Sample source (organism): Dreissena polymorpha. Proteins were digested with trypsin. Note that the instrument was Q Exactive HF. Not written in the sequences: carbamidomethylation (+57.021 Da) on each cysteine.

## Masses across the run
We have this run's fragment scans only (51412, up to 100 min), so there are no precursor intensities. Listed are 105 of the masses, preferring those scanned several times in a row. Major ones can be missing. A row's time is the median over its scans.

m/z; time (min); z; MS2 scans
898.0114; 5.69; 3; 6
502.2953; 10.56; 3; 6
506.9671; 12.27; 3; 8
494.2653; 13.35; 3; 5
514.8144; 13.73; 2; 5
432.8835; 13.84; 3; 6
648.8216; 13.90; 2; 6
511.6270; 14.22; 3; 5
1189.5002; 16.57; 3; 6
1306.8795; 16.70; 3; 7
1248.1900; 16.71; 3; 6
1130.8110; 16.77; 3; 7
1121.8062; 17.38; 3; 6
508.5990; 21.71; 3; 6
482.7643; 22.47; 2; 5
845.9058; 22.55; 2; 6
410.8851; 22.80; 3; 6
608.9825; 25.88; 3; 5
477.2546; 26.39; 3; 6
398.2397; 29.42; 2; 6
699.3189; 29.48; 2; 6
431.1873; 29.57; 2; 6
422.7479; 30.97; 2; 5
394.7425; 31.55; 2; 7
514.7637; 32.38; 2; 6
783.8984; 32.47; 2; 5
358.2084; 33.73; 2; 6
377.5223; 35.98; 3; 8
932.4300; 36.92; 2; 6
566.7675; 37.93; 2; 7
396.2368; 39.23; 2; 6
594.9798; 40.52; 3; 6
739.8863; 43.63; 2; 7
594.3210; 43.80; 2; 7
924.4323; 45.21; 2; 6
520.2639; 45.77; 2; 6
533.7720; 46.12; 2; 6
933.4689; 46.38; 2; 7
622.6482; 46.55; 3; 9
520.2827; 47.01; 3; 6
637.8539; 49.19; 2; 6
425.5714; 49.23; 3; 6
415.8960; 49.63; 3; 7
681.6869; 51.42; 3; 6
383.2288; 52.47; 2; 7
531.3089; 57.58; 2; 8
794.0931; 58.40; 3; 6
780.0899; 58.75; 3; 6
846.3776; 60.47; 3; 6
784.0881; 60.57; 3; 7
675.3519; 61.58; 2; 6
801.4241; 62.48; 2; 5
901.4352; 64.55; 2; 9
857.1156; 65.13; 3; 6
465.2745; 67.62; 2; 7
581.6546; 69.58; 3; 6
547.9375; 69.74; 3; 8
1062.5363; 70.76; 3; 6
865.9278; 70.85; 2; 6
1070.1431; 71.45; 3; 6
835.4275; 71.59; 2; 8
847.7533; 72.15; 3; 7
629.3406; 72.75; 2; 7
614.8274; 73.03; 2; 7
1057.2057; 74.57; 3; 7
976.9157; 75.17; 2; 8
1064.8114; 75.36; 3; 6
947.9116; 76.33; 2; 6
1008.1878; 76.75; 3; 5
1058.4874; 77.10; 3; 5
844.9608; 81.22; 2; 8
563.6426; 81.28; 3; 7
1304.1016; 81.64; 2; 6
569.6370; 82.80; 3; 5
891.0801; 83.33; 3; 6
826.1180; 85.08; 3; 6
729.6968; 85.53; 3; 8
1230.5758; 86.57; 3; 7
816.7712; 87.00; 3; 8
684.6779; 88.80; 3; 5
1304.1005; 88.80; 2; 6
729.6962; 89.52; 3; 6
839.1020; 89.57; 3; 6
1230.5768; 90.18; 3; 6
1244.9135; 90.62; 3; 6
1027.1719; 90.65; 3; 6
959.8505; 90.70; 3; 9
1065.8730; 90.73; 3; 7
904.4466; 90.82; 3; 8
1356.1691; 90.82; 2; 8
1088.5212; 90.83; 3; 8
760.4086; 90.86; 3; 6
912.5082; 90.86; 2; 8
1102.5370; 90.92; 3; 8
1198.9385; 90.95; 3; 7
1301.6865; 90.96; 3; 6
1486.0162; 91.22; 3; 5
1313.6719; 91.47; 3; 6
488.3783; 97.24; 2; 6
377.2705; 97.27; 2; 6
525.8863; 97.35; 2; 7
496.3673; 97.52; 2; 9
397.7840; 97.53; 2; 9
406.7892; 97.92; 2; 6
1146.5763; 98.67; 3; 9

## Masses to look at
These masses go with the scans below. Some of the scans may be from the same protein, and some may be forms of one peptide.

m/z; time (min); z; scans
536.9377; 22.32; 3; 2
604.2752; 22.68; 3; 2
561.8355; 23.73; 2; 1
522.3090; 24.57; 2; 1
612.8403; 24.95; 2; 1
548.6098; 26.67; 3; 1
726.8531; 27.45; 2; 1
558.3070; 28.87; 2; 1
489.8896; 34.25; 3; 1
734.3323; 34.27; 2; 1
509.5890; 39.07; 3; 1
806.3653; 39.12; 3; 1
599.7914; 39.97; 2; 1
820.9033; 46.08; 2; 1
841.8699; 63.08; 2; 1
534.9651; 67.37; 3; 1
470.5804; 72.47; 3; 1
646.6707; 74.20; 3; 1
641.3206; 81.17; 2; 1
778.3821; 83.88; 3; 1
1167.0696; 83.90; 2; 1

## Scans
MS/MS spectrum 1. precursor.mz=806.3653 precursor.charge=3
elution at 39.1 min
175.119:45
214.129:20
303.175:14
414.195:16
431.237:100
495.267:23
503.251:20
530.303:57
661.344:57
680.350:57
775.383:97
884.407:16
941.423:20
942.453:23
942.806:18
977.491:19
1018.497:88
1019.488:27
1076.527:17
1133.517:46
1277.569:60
Assignment: RGPPSGQM[Oxidation]GGQAGSDGWNMVGAQR
Est. probability: 99%
Identified fragments: y1 = 175.119 | b2 = 214.129 | y2 = 303.175 | b8++ = 414.195 | y4 = 431.237 | b5 = 495.267 | y5 = 530.303 | y6 = 661.344 | b7 = 680.350 | y7 = 775.383 | b9 = 884.407 | b10 = 941.423 | y9 = 1018.497 | b12-CH4SO = 1076.527 | y10 = 1133.517 | y12 = 1277.569

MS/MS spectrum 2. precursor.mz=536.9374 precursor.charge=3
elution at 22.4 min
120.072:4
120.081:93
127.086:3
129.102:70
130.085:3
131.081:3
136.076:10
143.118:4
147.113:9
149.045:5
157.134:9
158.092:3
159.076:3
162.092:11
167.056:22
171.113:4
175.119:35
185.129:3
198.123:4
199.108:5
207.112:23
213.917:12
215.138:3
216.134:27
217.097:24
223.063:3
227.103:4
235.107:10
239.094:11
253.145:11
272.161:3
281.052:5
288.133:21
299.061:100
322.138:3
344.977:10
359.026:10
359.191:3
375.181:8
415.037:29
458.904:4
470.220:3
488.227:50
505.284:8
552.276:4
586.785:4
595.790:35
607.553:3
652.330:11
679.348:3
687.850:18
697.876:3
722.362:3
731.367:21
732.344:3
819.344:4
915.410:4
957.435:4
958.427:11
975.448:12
Assignment: FSALSKPEEDSSRR
Est. probability: 99%
Identified fragments: imm F = 120.081 | int. SA-CO = 131.081 | int. AL-CO = 157.134 | y1-NH3 = 158.092 | int. SA = 159.076 | y1 = 175.119 | int. AL = 185.129 | int. SK-H2O = 198.123 | int. PE-CO = 199.108 | a2 = 207.112 | int. SK = 216.134 | b2-H2O = 217.097 | int. PE = 227.103 | b2 = 235.107 | y4++ = 253.145 | int. SAL = 272.161 | b3-H2O = 288.133 | int. SALS = 359.191 | y6++ = 375.181 | y12+++ = 458.904 | y8++ = 488.227 | y4 = 505.284 | y9++ = 552.276 | y10-H2O++ = 586.785 | y10++ = 595.790 | y11++ = 652.330 | y12++ = 687.850 | y13-H2O++ = 722.362 | y13++ = 731.367 | y8-H2O = 957.435 | y8-NH3 = 958.427 | y8 = 975.448

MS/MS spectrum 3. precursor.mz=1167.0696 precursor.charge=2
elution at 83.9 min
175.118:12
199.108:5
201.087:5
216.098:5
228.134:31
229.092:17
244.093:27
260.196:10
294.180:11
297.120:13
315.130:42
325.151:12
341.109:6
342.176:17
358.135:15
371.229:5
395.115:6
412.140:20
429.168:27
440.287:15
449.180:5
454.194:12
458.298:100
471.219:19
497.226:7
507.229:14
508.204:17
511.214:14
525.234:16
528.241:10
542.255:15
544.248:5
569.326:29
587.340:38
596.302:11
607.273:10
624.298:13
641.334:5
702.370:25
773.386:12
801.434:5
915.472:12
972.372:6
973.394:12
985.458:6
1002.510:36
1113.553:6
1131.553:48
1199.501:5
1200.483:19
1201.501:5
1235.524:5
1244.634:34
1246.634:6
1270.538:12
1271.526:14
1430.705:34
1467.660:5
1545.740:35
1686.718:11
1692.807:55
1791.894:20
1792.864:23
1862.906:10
Assignment: LNNEAVFDWIESNVDEPTIK
Est. probability: 99%
Identified fragments: int. PT = 199.108 | int. EA = 201.087 | int. NE-CO = 216.098 | b2 = 228.134 | int. NN = 229.092 | int. NE = 244.093 | y2 = 260.196 | int. NEA-H2O = 297.120 | int. NEA = 315.130 | b3-NH3 = 325.151 | b3 = 342.176 | int. NNE = 358.135 | y4-H2O = 440.287 | int. FDW = 449.180 | b4-NH3 = 454.194 | y4 = 458.298 | b4 = 471.219 | b5-NH3 = 525.234 | b5 = 542.255 | y5-H2O = 569.326 | y5 = 587.340 | b6-NH3 = 624.298 | y6 = 702.370 | y7 = 801.434 | y8 = 915.472 | y9 = 1002.510 | y10-H2O = 1113.553 | y10 = 1131.553 | y11 = 1244.634 | y12 = 1430.705 | y13 = 1545.740 | y14 = 1692.807 | y15 = 1791.894 | y16 = 1862.906

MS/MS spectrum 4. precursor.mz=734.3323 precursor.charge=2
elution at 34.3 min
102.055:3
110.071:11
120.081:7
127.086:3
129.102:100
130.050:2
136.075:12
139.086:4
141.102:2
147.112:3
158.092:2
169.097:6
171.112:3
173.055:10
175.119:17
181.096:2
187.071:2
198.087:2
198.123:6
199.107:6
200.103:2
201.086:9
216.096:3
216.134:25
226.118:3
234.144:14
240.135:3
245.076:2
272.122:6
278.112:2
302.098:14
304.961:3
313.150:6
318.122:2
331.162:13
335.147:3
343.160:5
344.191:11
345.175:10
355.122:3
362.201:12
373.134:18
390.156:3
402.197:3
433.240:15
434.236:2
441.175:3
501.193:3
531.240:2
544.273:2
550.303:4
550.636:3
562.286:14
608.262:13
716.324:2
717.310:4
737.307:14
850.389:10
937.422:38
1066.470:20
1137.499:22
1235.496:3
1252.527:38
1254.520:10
Assignment: SKDAESLECLCR
Est. probability: 99%
Identified fragments: imm E = 102.055 | y1-NH3 = 158.092 | y1 = 175.119 | int. DA = 187.071 | b2-H2O = 198.123 | b2-NH3 = 199.107 | int. AE = 201.086 | b2 = 216.134 | b3-H2O = 313.150 | y2-NH3 = 318.122 | b3 = 331.162 | y2 = 335.147 | b4 = 402.197 | b5 = 531.240 | y4 = 608.262 | y5 = 737.307 | y6 = 850.389 | y7 = 937.422 | y8 = 1066.470 | y9 = 1137.499 | y10-NH3 = 1235.496 | y10 = 1252.527

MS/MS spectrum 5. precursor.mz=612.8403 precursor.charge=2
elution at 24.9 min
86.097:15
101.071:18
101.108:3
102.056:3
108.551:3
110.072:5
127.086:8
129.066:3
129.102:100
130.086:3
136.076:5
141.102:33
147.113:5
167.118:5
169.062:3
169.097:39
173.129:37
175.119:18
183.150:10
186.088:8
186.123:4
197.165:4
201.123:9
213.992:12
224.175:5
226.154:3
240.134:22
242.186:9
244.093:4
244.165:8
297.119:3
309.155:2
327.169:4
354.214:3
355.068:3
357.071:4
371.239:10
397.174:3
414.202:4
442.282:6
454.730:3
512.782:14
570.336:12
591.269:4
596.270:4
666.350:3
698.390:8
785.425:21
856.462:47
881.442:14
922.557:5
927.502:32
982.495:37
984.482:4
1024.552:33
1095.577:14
Assignment: TVPAASQQAPVR
Est. probability: 99%
Identified fragments: imm Q = 101.071 | a2 = 173.129 | y1 = 175.119 | b2 = 201.123 | int. PAA = 240.134 | int. PAAS = 327.169 | y3-NH3 = 354.214 | y3 = 371.239 | y4 = 442.282 | y10++ = 512.782 | y5 = 570.336 | y6 = 698.390 | y7 = 785.425 | y8 = 856.462 | y9 = 927.502 | y10 = 1024.552

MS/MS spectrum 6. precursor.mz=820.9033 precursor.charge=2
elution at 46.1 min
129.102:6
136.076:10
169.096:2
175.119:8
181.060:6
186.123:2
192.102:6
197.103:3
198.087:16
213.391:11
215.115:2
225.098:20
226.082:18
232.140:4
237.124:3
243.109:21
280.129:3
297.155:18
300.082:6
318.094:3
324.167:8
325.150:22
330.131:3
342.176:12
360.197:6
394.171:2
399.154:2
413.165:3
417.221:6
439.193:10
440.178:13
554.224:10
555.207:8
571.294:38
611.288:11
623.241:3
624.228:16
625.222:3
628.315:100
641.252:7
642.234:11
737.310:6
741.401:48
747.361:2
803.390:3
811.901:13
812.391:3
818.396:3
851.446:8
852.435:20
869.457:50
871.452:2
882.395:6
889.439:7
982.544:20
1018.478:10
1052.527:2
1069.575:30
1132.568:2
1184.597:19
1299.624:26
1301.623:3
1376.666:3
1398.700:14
Assignment: QNVDDSIQLGPGGGAGR
Est. probability: 99%
Identified fragments: y1 = 175.119 | a2 = 215.115 | b2-H2O = 225.098 | b2-NH3 = 226.082 | y2 = 232.140 | b2 = 243.109 | int. DDS-H2O = 300.082 | int. DDS = 318.094 | b3-H2O = 324.167 | b3-NH3 = 325.150 | int. VDD = 330.131 | b3 = 342.176 | y4 = 360.197 | y5 = 417.221 | b4-H2O = 439.193 | b4-NH3 = 440.178 | b5-H2O = 554.224 | b5-NH3 = 555.207 | y7 = 571.294 | y8-NH3 = 611.288 | y8 = 628.315 | b6-H2O = 641.252 | b6-NH3 = 642.234 | y9 = 741.401 | prec-H2O++ = 811.901 | prec-NH3++ = 812.391 | y10-NH3 = 852.435 | y10 = 869.457 | b8-H2O = 882.395 | y11 = 982.544 | y12 = 1069.575 | y13 = 1184.597 | y14 = 1299.624 | y15 = 1398.700

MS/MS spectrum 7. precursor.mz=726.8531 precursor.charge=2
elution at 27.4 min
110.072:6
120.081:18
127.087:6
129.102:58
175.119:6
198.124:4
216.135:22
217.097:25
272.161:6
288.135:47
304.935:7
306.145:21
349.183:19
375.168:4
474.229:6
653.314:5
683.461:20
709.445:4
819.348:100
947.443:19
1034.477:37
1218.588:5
Relative to scan 2, the neutral mass is about 156.10 Da lighter. The peaks in common include that scan's y1. Moved by the same mass, divided by the ion's charge: that scan's y4 to 349.183 (y3 here), y8 to 819.348 (y7 here), y9++ to 474.229 (y8++ here), y13++ to 653.314 (y12++ here).
Assignment: FSALSKPEEDSSR
Est. probability: 99%
Identified fragments: imm F = 120.081 | y1 = 175.119 | int. SK-H2O = 198.124 | int. SK = 216.135 | b2-H2O = 217.097 | int. SAL = 272.161 | b3-H2O = 288.135 | b3 = 306.145 | y3 = 349.183 | y8++ = 474.229 | y12++ = 653.314 | y7 = 819.348 | y8 = 947.443 | y9 = 1034.477 | y11 = 1218.588

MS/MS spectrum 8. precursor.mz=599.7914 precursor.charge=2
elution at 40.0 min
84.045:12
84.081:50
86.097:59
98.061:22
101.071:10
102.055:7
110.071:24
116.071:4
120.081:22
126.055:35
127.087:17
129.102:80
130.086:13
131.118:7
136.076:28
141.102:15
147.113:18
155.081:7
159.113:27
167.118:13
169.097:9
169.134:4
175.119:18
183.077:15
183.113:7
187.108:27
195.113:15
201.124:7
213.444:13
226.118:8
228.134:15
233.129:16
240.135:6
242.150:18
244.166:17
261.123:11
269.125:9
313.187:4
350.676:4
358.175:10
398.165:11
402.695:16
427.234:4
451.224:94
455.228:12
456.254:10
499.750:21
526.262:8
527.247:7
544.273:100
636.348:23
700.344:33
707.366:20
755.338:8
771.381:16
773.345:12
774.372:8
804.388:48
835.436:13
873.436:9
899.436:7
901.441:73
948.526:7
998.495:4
Assignment: [Acetyl]-SAPPPYPGNEK
Est. probability: 99%
Identified fragments: imm E-H2O = 84.045 | imm K-NH3 = 84.081 | a1 = 102.055 | y1-H2O = 129.102 | y1-NH3 = 130.086 | imm Y = 136.076 | y1 = 147.113 | b2-H2O = 183.077 | int. PGN = 269.125 | int. PPY = 358.175 | int. PGNE = 398.165 | y7++ = 402.695 | y8++ = 451.224 | int. PPPY = 455.228 | y9++ = 499.750 | y5-H2O = 526.262 | y5-NH3 = 527.247 | y5 = 544.273 | y7 = 804.388 | y8 = 901.441 | y9 = 998.495

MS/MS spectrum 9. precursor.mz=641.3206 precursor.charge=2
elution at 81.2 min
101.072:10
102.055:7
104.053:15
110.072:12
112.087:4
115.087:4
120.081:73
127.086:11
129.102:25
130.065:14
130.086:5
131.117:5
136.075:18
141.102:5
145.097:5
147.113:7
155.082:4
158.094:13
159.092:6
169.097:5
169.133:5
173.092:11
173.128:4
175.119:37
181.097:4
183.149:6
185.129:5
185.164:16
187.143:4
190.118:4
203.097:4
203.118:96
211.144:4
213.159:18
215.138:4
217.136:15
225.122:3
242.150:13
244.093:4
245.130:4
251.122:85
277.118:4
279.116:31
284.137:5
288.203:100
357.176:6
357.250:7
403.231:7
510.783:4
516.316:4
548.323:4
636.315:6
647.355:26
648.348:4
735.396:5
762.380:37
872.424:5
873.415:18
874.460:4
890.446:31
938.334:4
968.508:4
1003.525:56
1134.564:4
Assignment: FMLQDMIDLR
Est. probability: 99%
Identified fragments: imm Q = 101.072 | imm M = 104.053 | imm R-NH3 = 112.087 | imm F = 120.081 | y1-NH3 = 158.094 | y1 = 175.119 | int. ML-CO = 217.136 | int. LQ = 242.150 | int. QD = 244.093 | int. ML = 245.130 | a2 = 251.122 | b2 = 279.116 | y2 = 288.203 | int. LQD = 357.176 | y3 = 403.231 | y4 = 516.316 | y5 = 647.355 | y6 = 762.380 | y7-H2O = 872.424 | y7-NH3 = 873.415 | y7 = 890.446 | y8 = 1003.525 | y9 = 1134.564

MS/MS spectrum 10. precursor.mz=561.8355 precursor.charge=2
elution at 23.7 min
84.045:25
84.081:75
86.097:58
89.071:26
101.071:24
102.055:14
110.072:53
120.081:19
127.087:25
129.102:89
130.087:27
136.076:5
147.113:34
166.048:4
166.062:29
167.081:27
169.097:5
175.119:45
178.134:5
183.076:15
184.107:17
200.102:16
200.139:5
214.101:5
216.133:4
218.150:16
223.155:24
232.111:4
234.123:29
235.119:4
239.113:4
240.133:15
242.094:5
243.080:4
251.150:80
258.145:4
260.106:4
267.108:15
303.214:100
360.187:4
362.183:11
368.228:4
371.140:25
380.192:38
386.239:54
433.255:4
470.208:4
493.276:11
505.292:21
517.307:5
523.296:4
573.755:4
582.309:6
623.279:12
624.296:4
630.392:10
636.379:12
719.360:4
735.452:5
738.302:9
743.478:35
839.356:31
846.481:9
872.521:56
Assignment: LHELIVDKR
Est. probability: 99%
Identified fragments: imm E-H2O = 84.045 | imm K-NH3 = 84.081 | imm L/I = 86.097 | imm E = 102.055 | imm H = 110.072 | y1 = 175.119 | a2 = 223.155 | int. HE-CO = 239.113 | b2 = 251.150 | int. HE = 267.108 | y2 = 303.214 | b3-H2O = 362.183 | b3 = 380.192 | b4 = 493.276 | y8++ = 505.292 | y4 = 517.307 | y5 = 630.392 | y6 = 743.478 | y7 = 872.521

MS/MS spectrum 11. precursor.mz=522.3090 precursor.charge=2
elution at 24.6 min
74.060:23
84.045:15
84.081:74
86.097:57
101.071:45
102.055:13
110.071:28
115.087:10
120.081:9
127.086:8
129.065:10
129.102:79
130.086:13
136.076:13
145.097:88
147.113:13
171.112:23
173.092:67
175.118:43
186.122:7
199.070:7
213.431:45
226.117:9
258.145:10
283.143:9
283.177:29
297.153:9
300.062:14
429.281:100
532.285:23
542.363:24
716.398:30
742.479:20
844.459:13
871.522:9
Assignment: TAESIIPGKK
Est. probability: 99%
Identified fragments: a1 = 74.060 | imm E-H2O = 84.045 | imm K-NH3 = 84.081 | imm L/I = 86.097 | imm E = 102.055 | y1-H2O = 129.102 | y1-NH3 = 130.086 | a2 = 145.097 | y1 = 147.113 | b2 = 173.092 | int. GK = 186.122 | int. PGK = 283.177 | y4 = 429.281 | y5 = 542.363 | y7 = 742.479 | y8 = 871.522

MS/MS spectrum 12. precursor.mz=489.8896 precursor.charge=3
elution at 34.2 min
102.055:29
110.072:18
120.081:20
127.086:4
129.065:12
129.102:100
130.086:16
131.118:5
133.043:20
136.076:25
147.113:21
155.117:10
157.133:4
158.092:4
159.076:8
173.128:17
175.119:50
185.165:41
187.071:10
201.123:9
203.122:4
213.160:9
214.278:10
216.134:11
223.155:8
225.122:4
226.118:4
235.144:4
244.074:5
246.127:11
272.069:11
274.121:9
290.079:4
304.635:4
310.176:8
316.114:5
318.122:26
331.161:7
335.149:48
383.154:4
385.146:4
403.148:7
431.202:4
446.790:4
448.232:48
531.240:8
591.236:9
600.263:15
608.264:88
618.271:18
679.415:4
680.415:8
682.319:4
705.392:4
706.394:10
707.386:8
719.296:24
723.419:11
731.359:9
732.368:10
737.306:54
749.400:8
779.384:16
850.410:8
The same neutral mass as scan 4, in a different charge state and at about the same time. Shared peaks include that scan's b2, b3, b5, y1, y2, y4 and y5.
Assignment: SKDAESLECLCR
Est. probability: 98%
Identified fragments: imm E = 102.055 | imm C(cam) = 133.043 | y1-NH3 = 158.092 | int. DA-CO = 159.076 | int. SL-CO = 173.128 | y1 = 175.119 | int. DA = 187.071 | int. SL = 201.123 | b2 = 216.134 | int. CL-CO = 246.127 | int. EC-H2O = 272.069 | int. CL = 274.121 | int. EC = 290.079 | y4++ = 304.635 | int. DAE = 316.114 | y2-NH3 = 318.122 | b3 = 331.161 | y2 = 335.149 | int. DAES = 403.148 | y3-NH3 = 431.202 | y3 = 448.232 | b5 = 531.240 | y4-NH3 = 591.236 | b6-H2O = 600.263 | y4 = 608.264 | b6 = 618.271 | y5-H2O = 719.296 | b7 = 731.359 | y5 = 737.306

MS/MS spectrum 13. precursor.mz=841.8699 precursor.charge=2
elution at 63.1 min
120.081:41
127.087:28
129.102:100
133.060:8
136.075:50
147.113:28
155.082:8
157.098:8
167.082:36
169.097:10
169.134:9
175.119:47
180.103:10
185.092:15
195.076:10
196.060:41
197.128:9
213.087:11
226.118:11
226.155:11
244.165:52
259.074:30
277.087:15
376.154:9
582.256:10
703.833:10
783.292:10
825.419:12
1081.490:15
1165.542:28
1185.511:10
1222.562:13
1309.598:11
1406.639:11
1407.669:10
Assignment: EM[Oxidation]PSGPGADFADFTPK
Est. probability: 90%
Identified fragments: imm F = 120.081 | y1-H2O = 129.102 | y1 = 147.113 | b2-CH4SO = 213.087 | int. PGA = 226.118 | y2-H2O = 226.155 | y2 = 244.165 | b2-H2O = 259.074 | b2 = 277.087 | y14++ = 703.833 | y7 = 825.419 | y11 = 1165.542 | y12 = 1222.562 | y13 = 1309.598 | y14 = 1406.639

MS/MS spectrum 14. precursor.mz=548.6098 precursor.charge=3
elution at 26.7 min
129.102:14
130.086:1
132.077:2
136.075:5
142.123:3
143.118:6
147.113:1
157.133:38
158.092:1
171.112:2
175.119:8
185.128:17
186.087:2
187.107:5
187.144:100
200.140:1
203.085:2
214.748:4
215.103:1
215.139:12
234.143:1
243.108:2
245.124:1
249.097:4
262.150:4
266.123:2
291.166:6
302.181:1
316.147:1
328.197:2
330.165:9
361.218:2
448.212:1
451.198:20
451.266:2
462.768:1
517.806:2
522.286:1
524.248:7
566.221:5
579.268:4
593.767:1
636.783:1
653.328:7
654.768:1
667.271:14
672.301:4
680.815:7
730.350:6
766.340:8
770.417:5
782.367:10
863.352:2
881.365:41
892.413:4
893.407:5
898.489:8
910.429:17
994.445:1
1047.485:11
Assignment: AIVANQHQEEYVSR
Est. probability: 99%
Identified fragments: imm Y = 136.075 | a2 = 157.133 | y1-NH3 = 158.092 | y1 = 175.119 | b2 = 185.128 | y2-NH3 = 245.124 | y2 = 262.150 | y3 = 361.218 | b5-H2O = 451.266 | y8++ = 524.248 | y9-H2O++ = 579.268 | y10-NH3++ = 636.783 | y5 = 653.328 | y11-NH3++ = 672.301 | y11++ = 680.815 | y12++ = 730.350 | y6 = 782.367 | y7-H2O = 892.413 | y7-NH3 = 893.407 | y7 = 910.429 | y8 = 1047.485
Probably mixed in: TIDVTDCGSK, 2+, precursor 548.25. Ions: y1 = 147.113 | b2 = 215.139 | y2 = 234.143 | y3 = 291.166 | b3 = 330.165 | y4 = 451.198 | y5 = 566.221 | y6 = 667.271 | y7 = 766.340 | y8 = 881.365 | y9 = 994.445

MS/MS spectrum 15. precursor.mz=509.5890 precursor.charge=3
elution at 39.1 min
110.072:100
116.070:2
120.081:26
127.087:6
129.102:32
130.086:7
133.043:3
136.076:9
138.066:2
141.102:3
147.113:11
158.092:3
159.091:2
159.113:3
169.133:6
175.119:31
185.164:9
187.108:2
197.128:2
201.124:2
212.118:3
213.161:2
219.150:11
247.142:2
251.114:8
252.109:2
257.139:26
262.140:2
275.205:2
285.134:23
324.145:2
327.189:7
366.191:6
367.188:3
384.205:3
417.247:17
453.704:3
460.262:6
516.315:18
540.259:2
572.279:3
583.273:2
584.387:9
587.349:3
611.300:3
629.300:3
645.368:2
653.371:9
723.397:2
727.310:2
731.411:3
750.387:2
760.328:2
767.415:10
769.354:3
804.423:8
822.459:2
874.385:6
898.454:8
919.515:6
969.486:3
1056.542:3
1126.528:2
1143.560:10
Assignment: HFVSSAMNHVLER
Est. probability: 99%
Identified fragments: imm H = 110.072 | imm F = 120.081 | y1-NH3 = 158.092 | int. VS-CO = 159.113 | y1 = 175.119 | int. VL-CO = 185.164 | int. VS = 187.108 | int. VL = 213.161 | int. FV-CO = 219.150 | int. FV = 247.142 | int. NH = 252.109 | a2 = 257.139 | b2 = 285.134 | y5++ = 327.189 | b3-H2O = 366.191 | b3 = 384.205 | y3 = 417.247 | y4 = 516.315 | b5-H2O = 540.259 | y10++ = 572.279 | b6-H2O = 611.300 | b6 = 629.300 | y5 = 653.371 | y6-NH3 = 750.387 | y6 = 767.415 | b8 = 874.385 | y7 = 898.454 | y8 = 969.486 | y9 = 1056.542 | y10-NH3 = 1126.528 | y10 = 1143.560

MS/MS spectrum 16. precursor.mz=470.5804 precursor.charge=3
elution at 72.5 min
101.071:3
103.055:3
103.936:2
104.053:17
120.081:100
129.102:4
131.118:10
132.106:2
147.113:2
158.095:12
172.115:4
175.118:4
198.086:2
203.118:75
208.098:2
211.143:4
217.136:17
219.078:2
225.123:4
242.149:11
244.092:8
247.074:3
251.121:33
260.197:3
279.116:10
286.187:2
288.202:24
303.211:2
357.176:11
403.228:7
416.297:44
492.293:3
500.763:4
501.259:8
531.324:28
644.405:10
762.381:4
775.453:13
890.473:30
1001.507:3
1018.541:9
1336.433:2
Relative to scan 9, this peptide measures about 128.09 Da heavier. Recurring here: that scan's b2. Moved by the same mass: that scan's y1 to 303.211 (y2 here), y2 to 416.297 (y3 here), y3 to 531.324 (y4 here), y4 to 644.405 (y5 here), y5 to 775.453 (y6 here).
Assignment: FMLQDMIDLRK
Est. probability: 99%
Identified fragments: imm Q = 101.071 | imm M = 104.053 | imm F = 120.081 | y1-H2O = 129.102 | y1 = 147.113 | int. DM-CO = 219.078 | int. LQ = 242.149 | int. QD = 244.092 | int. DM = 247.074 | a2 = 251.121 | b2 = 279.116 | y2-NH3 = 286.187 | y2 = 303.211 | int. LQD = 357.176 | y3 = 416.297 | y8-H2O++ = 500.763 | y8-NH3++ = 501.259 | y4 = 531.324 | y5 = 644.405 | y6 = 775.453 | y7 = 890.473 | y8-NH3 = 1001.507 | y8 = 1018.541

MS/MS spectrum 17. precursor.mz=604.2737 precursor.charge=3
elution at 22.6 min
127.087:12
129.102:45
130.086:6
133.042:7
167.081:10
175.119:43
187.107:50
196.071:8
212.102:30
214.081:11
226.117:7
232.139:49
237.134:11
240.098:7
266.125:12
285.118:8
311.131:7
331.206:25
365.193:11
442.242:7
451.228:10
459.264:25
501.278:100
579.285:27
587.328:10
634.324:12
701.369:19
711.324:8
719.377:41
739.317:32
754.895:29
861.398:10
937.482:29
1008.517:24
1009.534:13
Assignment: DVVHQCPNCNQQVGR
Est. probability: 99%
Identified fragments: imm C(cam) = 133.042 | y1 = 175.119 | a2 = 187.107 | int. PN = 212.102 | b4++ = 226.117 | y2 = 232.139 | int. VH = 237.134 | int. HQ = 266.125 | y3 = 331.206 | int. VHQ = 365.193 | y4-NH3 = 442.242 | b4 = 451.228 | y4 = 459.264 | b5 = 579.285 | y5 = 587.328 | y6 = 701.369 | a6 = 711.324 | b6 = 739.317 | y7 = 861.398

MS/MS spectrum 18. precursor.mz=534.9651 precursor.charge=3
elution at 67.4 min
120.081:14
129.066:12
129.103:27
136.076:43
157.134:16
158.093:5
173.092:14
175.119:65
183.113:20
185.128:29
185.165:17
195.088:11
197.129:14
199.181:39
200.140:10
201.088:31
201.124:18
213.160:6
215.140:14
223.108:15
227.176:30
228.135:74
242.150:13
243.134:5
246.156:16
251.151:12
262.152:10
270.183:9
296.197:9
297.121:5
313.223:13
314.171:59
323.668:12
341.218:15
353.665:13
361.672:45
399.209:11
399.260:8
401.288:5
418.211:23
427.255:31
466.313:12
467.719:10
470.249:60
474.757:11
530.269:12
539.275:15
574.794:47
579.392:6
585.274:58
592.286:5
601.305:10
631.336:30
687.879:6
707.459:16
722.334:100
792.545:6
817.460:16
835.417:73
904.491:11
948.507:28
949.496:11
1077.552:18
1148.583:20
Assignment: AGVLLAEILHDASHR at M+1
Est. probability: 99%
Identified fragments: b2 = 129.066 | int. LA-CO = 157.134 | y1-NH3 = 158.093 | int. AE-CO = 173.092 | y1 = 175.119 | int. LA = 185.128 | int. VL-CO = 185.165 | int. LL-CO = 199.181 | a3 = 200.140 | int. AE = 201.088 | int. VL = 213.160 | int. EI-CO = 215.140 | int. LL = 227.176 | b3 = 228.135 | int. EI = 243.134 | int. LH = 251.151 | int. GVL = 270.183 | a4 = 313.223 | int. LAE = 314.171 | b4 = 341.218 | y6++ = 361.672 | y3 = 399.209 | y7++ = 418.211 | int. LLAE = 427.255 | y4 = 470.249 | y8++ = 474.757 | y9-H2O++ = 530.269 | y9++ = 539.275 | y10++ = 574.794 | y5 = 585.274 | y11++ = 631.336 | y12++ = 687.879 | y6 = 722.334 | y7 = 835.417 | y8 = 948.507 | y9 = 1077.552 | y10 = 1148.583

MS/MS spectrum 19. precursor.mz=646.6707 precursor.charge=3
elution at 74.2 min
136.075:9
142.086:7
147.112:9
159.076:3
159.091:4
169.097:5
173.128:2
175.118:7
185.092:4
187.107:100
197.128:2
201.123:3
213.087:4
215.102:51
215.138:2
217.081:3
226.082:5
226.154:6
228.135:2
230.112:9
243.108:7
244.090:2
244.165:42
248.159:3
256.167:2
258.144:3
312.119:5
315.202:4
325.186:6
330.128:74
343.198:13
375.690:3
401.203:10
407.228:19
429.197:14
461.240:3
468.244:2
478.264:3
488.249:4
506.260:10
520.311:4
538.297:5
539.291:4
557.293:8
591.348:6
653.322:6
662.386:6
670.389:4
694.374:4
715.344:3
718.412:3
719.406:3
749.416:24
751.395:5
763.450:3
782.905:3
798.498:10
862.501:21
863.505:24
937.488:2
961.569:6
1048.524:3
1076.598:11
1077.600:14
Assignment: NQIEQFLQDKGLEFTK
Est. probability: 90%
Identified fragments: y1 = 147.112 | b2-NH3 = 226.082 | b2 = 243.108 | y2 = 248.159 | y4-H2O = 506.260 | y6 = 694.374 | y13-H2O++ = 782.905 | y8 = 937.488 | y9-NH3 = 1048.524

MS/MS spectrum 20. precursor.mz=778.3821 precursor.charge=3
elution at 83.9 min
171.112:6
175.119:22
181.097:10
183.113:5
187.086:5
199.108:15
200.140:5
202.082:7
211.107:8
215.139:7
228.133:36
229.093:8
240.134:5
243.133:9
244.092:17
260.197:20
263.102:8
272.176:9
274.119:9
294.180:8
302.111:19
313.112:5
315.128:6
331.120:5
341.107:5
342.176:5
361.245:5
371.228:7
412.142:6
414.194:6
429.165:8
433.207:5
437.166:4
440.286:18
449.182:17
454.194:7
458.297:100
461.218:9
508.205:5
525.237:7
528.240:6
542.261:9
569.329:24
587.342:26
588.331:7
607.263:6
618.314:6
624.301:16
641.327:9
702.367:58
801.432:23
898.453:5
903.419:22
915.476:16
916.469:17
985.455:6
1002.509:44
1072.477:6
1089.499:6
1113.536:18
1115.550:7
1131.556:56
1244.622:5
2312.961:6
Same neutral mass as scan 3, in a different charge state and at about the same time. Recurring here: scan 3's y4, y5, y6, y7, y8, y9, y10 and y11.
Assignment: LNNEAVFDWIESNVDEPTIK
Est. probability: 99%
Identified fragments: int. AV = 171.112 | int. PT-H2O = 181.097 | int. PT = 199.108 | a2 = 200.140 | int. SN = 202.082 | b2-NH3 = 211.107 | int. TI = 215.139 | b2 = 228.133 | int. NN = 229.093 | int. IE = 243.133 | int. NE = 244.092 | y2 = 260.197 | int. FD = 263.102 | int. DW-CO = 274.119 | int. DW = 302.111 | int. NEA = 315.128 | b3 = 342.176 | y3 = 361.245 | int. AVFD = 433.207 | y4-H2O = 440.286 | int. FDW = 449.182 | b4-NH3 = 454.194 | y4 = 458.297 | b5 = 542.261 | y5-H2O = 569.329 | y5 = 587.342 | b6-NH3 = 624.301 | b6 = 641.327 | y6 = 702.367 | y7 = 801.432 | y8-NH3 = 898.453 | b8 = 903.419 | y8 = 915.476 | y9 = 1002.509 | b9-NH3 = 1072.477 | b9 = 1089.499 | y10-H2O = 1113.536 | y10 = 1131.556 | y11 = 1244.622

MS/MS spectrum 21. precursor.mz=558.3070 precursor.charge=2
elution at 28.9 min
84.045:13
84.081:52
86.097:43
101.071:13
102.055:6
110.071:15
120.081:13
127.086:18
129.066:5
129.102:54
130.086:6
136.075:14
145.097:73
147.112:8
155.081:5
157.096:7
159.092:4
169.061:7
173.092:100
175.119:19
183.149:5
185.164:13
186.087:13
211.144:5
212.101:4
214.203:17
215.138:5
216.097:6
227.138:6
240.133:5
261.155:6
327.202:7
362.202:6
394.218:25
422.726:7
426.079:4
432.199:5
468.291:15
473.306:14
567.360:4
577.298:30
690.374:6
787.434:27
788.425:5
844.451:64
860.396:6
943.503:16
Assignment: TAVGPLSQTNK
Est. probability: 99%
Identified fragments: imm Q-NH3 = 84.045 | imm K-NH3 = 84.081 | imm L/I = 86.097 | imm Q = 101.071 | y1-H2O = 129.102 | y1-NH3 = 130.086 | a2 = 145.097 | y1 = 147.112 | b2-H2O = 155.081 | int. VG = 157.096 | b2 = 173.092 | int. PL-CO = 183.149 | int. PL = 211.144 | int. SQ = 216.097 | y2 = 261.155 | y3 = 362.202 | y7++ = 394.218 | y8++ = 422.726 | y5 = 577.298 | y6 = 690.374 | y7 = 787.434 | y8 = 844.451 | y9 = 943.503

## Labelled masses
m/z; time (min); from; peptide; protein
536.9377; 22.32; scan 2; FSALSKPEEDSSRR; Uncharacterized protein (A0A9D4JS11)
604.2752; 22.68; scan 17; DVVHQCPNCNQQVGR; LITAF domain-containing protein (A0A9D4RHN4)
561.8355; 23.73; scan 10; LHELIVDKR; Uncharacterized protein (A0A9D4JS11)
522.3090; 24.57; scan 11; TAESIIPGKK; Uncharacterized protein (A0A9D4JS11)
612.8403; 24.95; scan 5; TVPAASQQAPVR; Uncharacterized protein (A0A9D4JS11)
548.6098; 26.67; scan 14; AIVANQHQEEYVSR; Uncharacterized protein (A0A9D4JS11)
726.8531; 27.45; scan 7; FSALSKPEEDSSR; Uncharacterized protein (A0A9D4JS11)
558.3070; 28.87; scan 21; TAVGPLSQTNK; Uncharacterized protein (A0A9D4JS11)
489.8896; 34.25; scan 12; SKDAESLECLCR; Uncharacterized protein (A0A9D4JS11)
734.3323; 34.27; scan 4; SKDAESLECLCR; Uncharacterized protein (A0A9D4JS11)
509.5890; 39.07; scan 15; HFVSSAMNHVLER; Uncharacterized protein (A0A9D4JS11)
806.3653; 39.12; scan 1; RGPPSGQM[Oxidation]GGQAGSDGWNMVGAQR; Uncharacterized protein (A0A9D4JS11)
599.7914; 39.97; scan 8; [Acetyl]-SAPPPYPGNEK; LITAF domain-containing protein (A0A9D4RHN4)
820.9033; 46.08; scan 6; QNVDDSIQLGPGGGAGR; Uncharacterized protein (A0A9D4JS11)
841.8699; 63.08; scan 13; EM[Oxidation]PSGPGADFADFTPK; Uncharacterized protein (A0A9D4JS11)
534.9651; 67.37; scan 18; AGVLLAEILHDASHR at M+1; Uncharacterized protein (A0A9D4JS11)
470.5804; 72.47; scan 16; FMLQDMIDLRK; Uncharacterized protein (A0A9D4JS11)
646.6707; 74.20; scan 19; NQIEQFLQDKGLEFTK; Uncharacterized protein (A0A9D4JS11)
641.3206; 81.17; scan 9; FMLQDMIDLR; Uncharacterized protein (A0A9D4JS11)
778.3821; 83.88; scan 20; LNNEAVFDWIESNVDEPTIK; Uncharacterized protein (A0A9D4JS11)
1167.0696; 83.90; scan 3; LNNEAVFDWIESNVDEPTIK; Uncharacterized protein (A0A9D4JS11)

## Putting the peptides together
- Scans 1, 2, 3, 4, 5, 6, 7, 9, 10, 11, 12, 13, 14, 15, 16, 18, 19, 20 and 21: 17 peptides of Uncharacterized protein (DPMN_123942, A0A9D4JS11). These scans cover residues 366-377, 440-449, 653-668, 908-919, 959-969, 1019-1042, 1061-1077, 1111-1124, 1166-1179, 1251-1263, 1334-1359, 1383-1398 and 1420-1448 of its 1570 residues.
- Scans 8 and 17: 2 peptides of LITAF domain-containing protein (DPMN_030020, A0A9D4RHN4). These scans cover residues 2-12 and 135-149 of its 153 residues.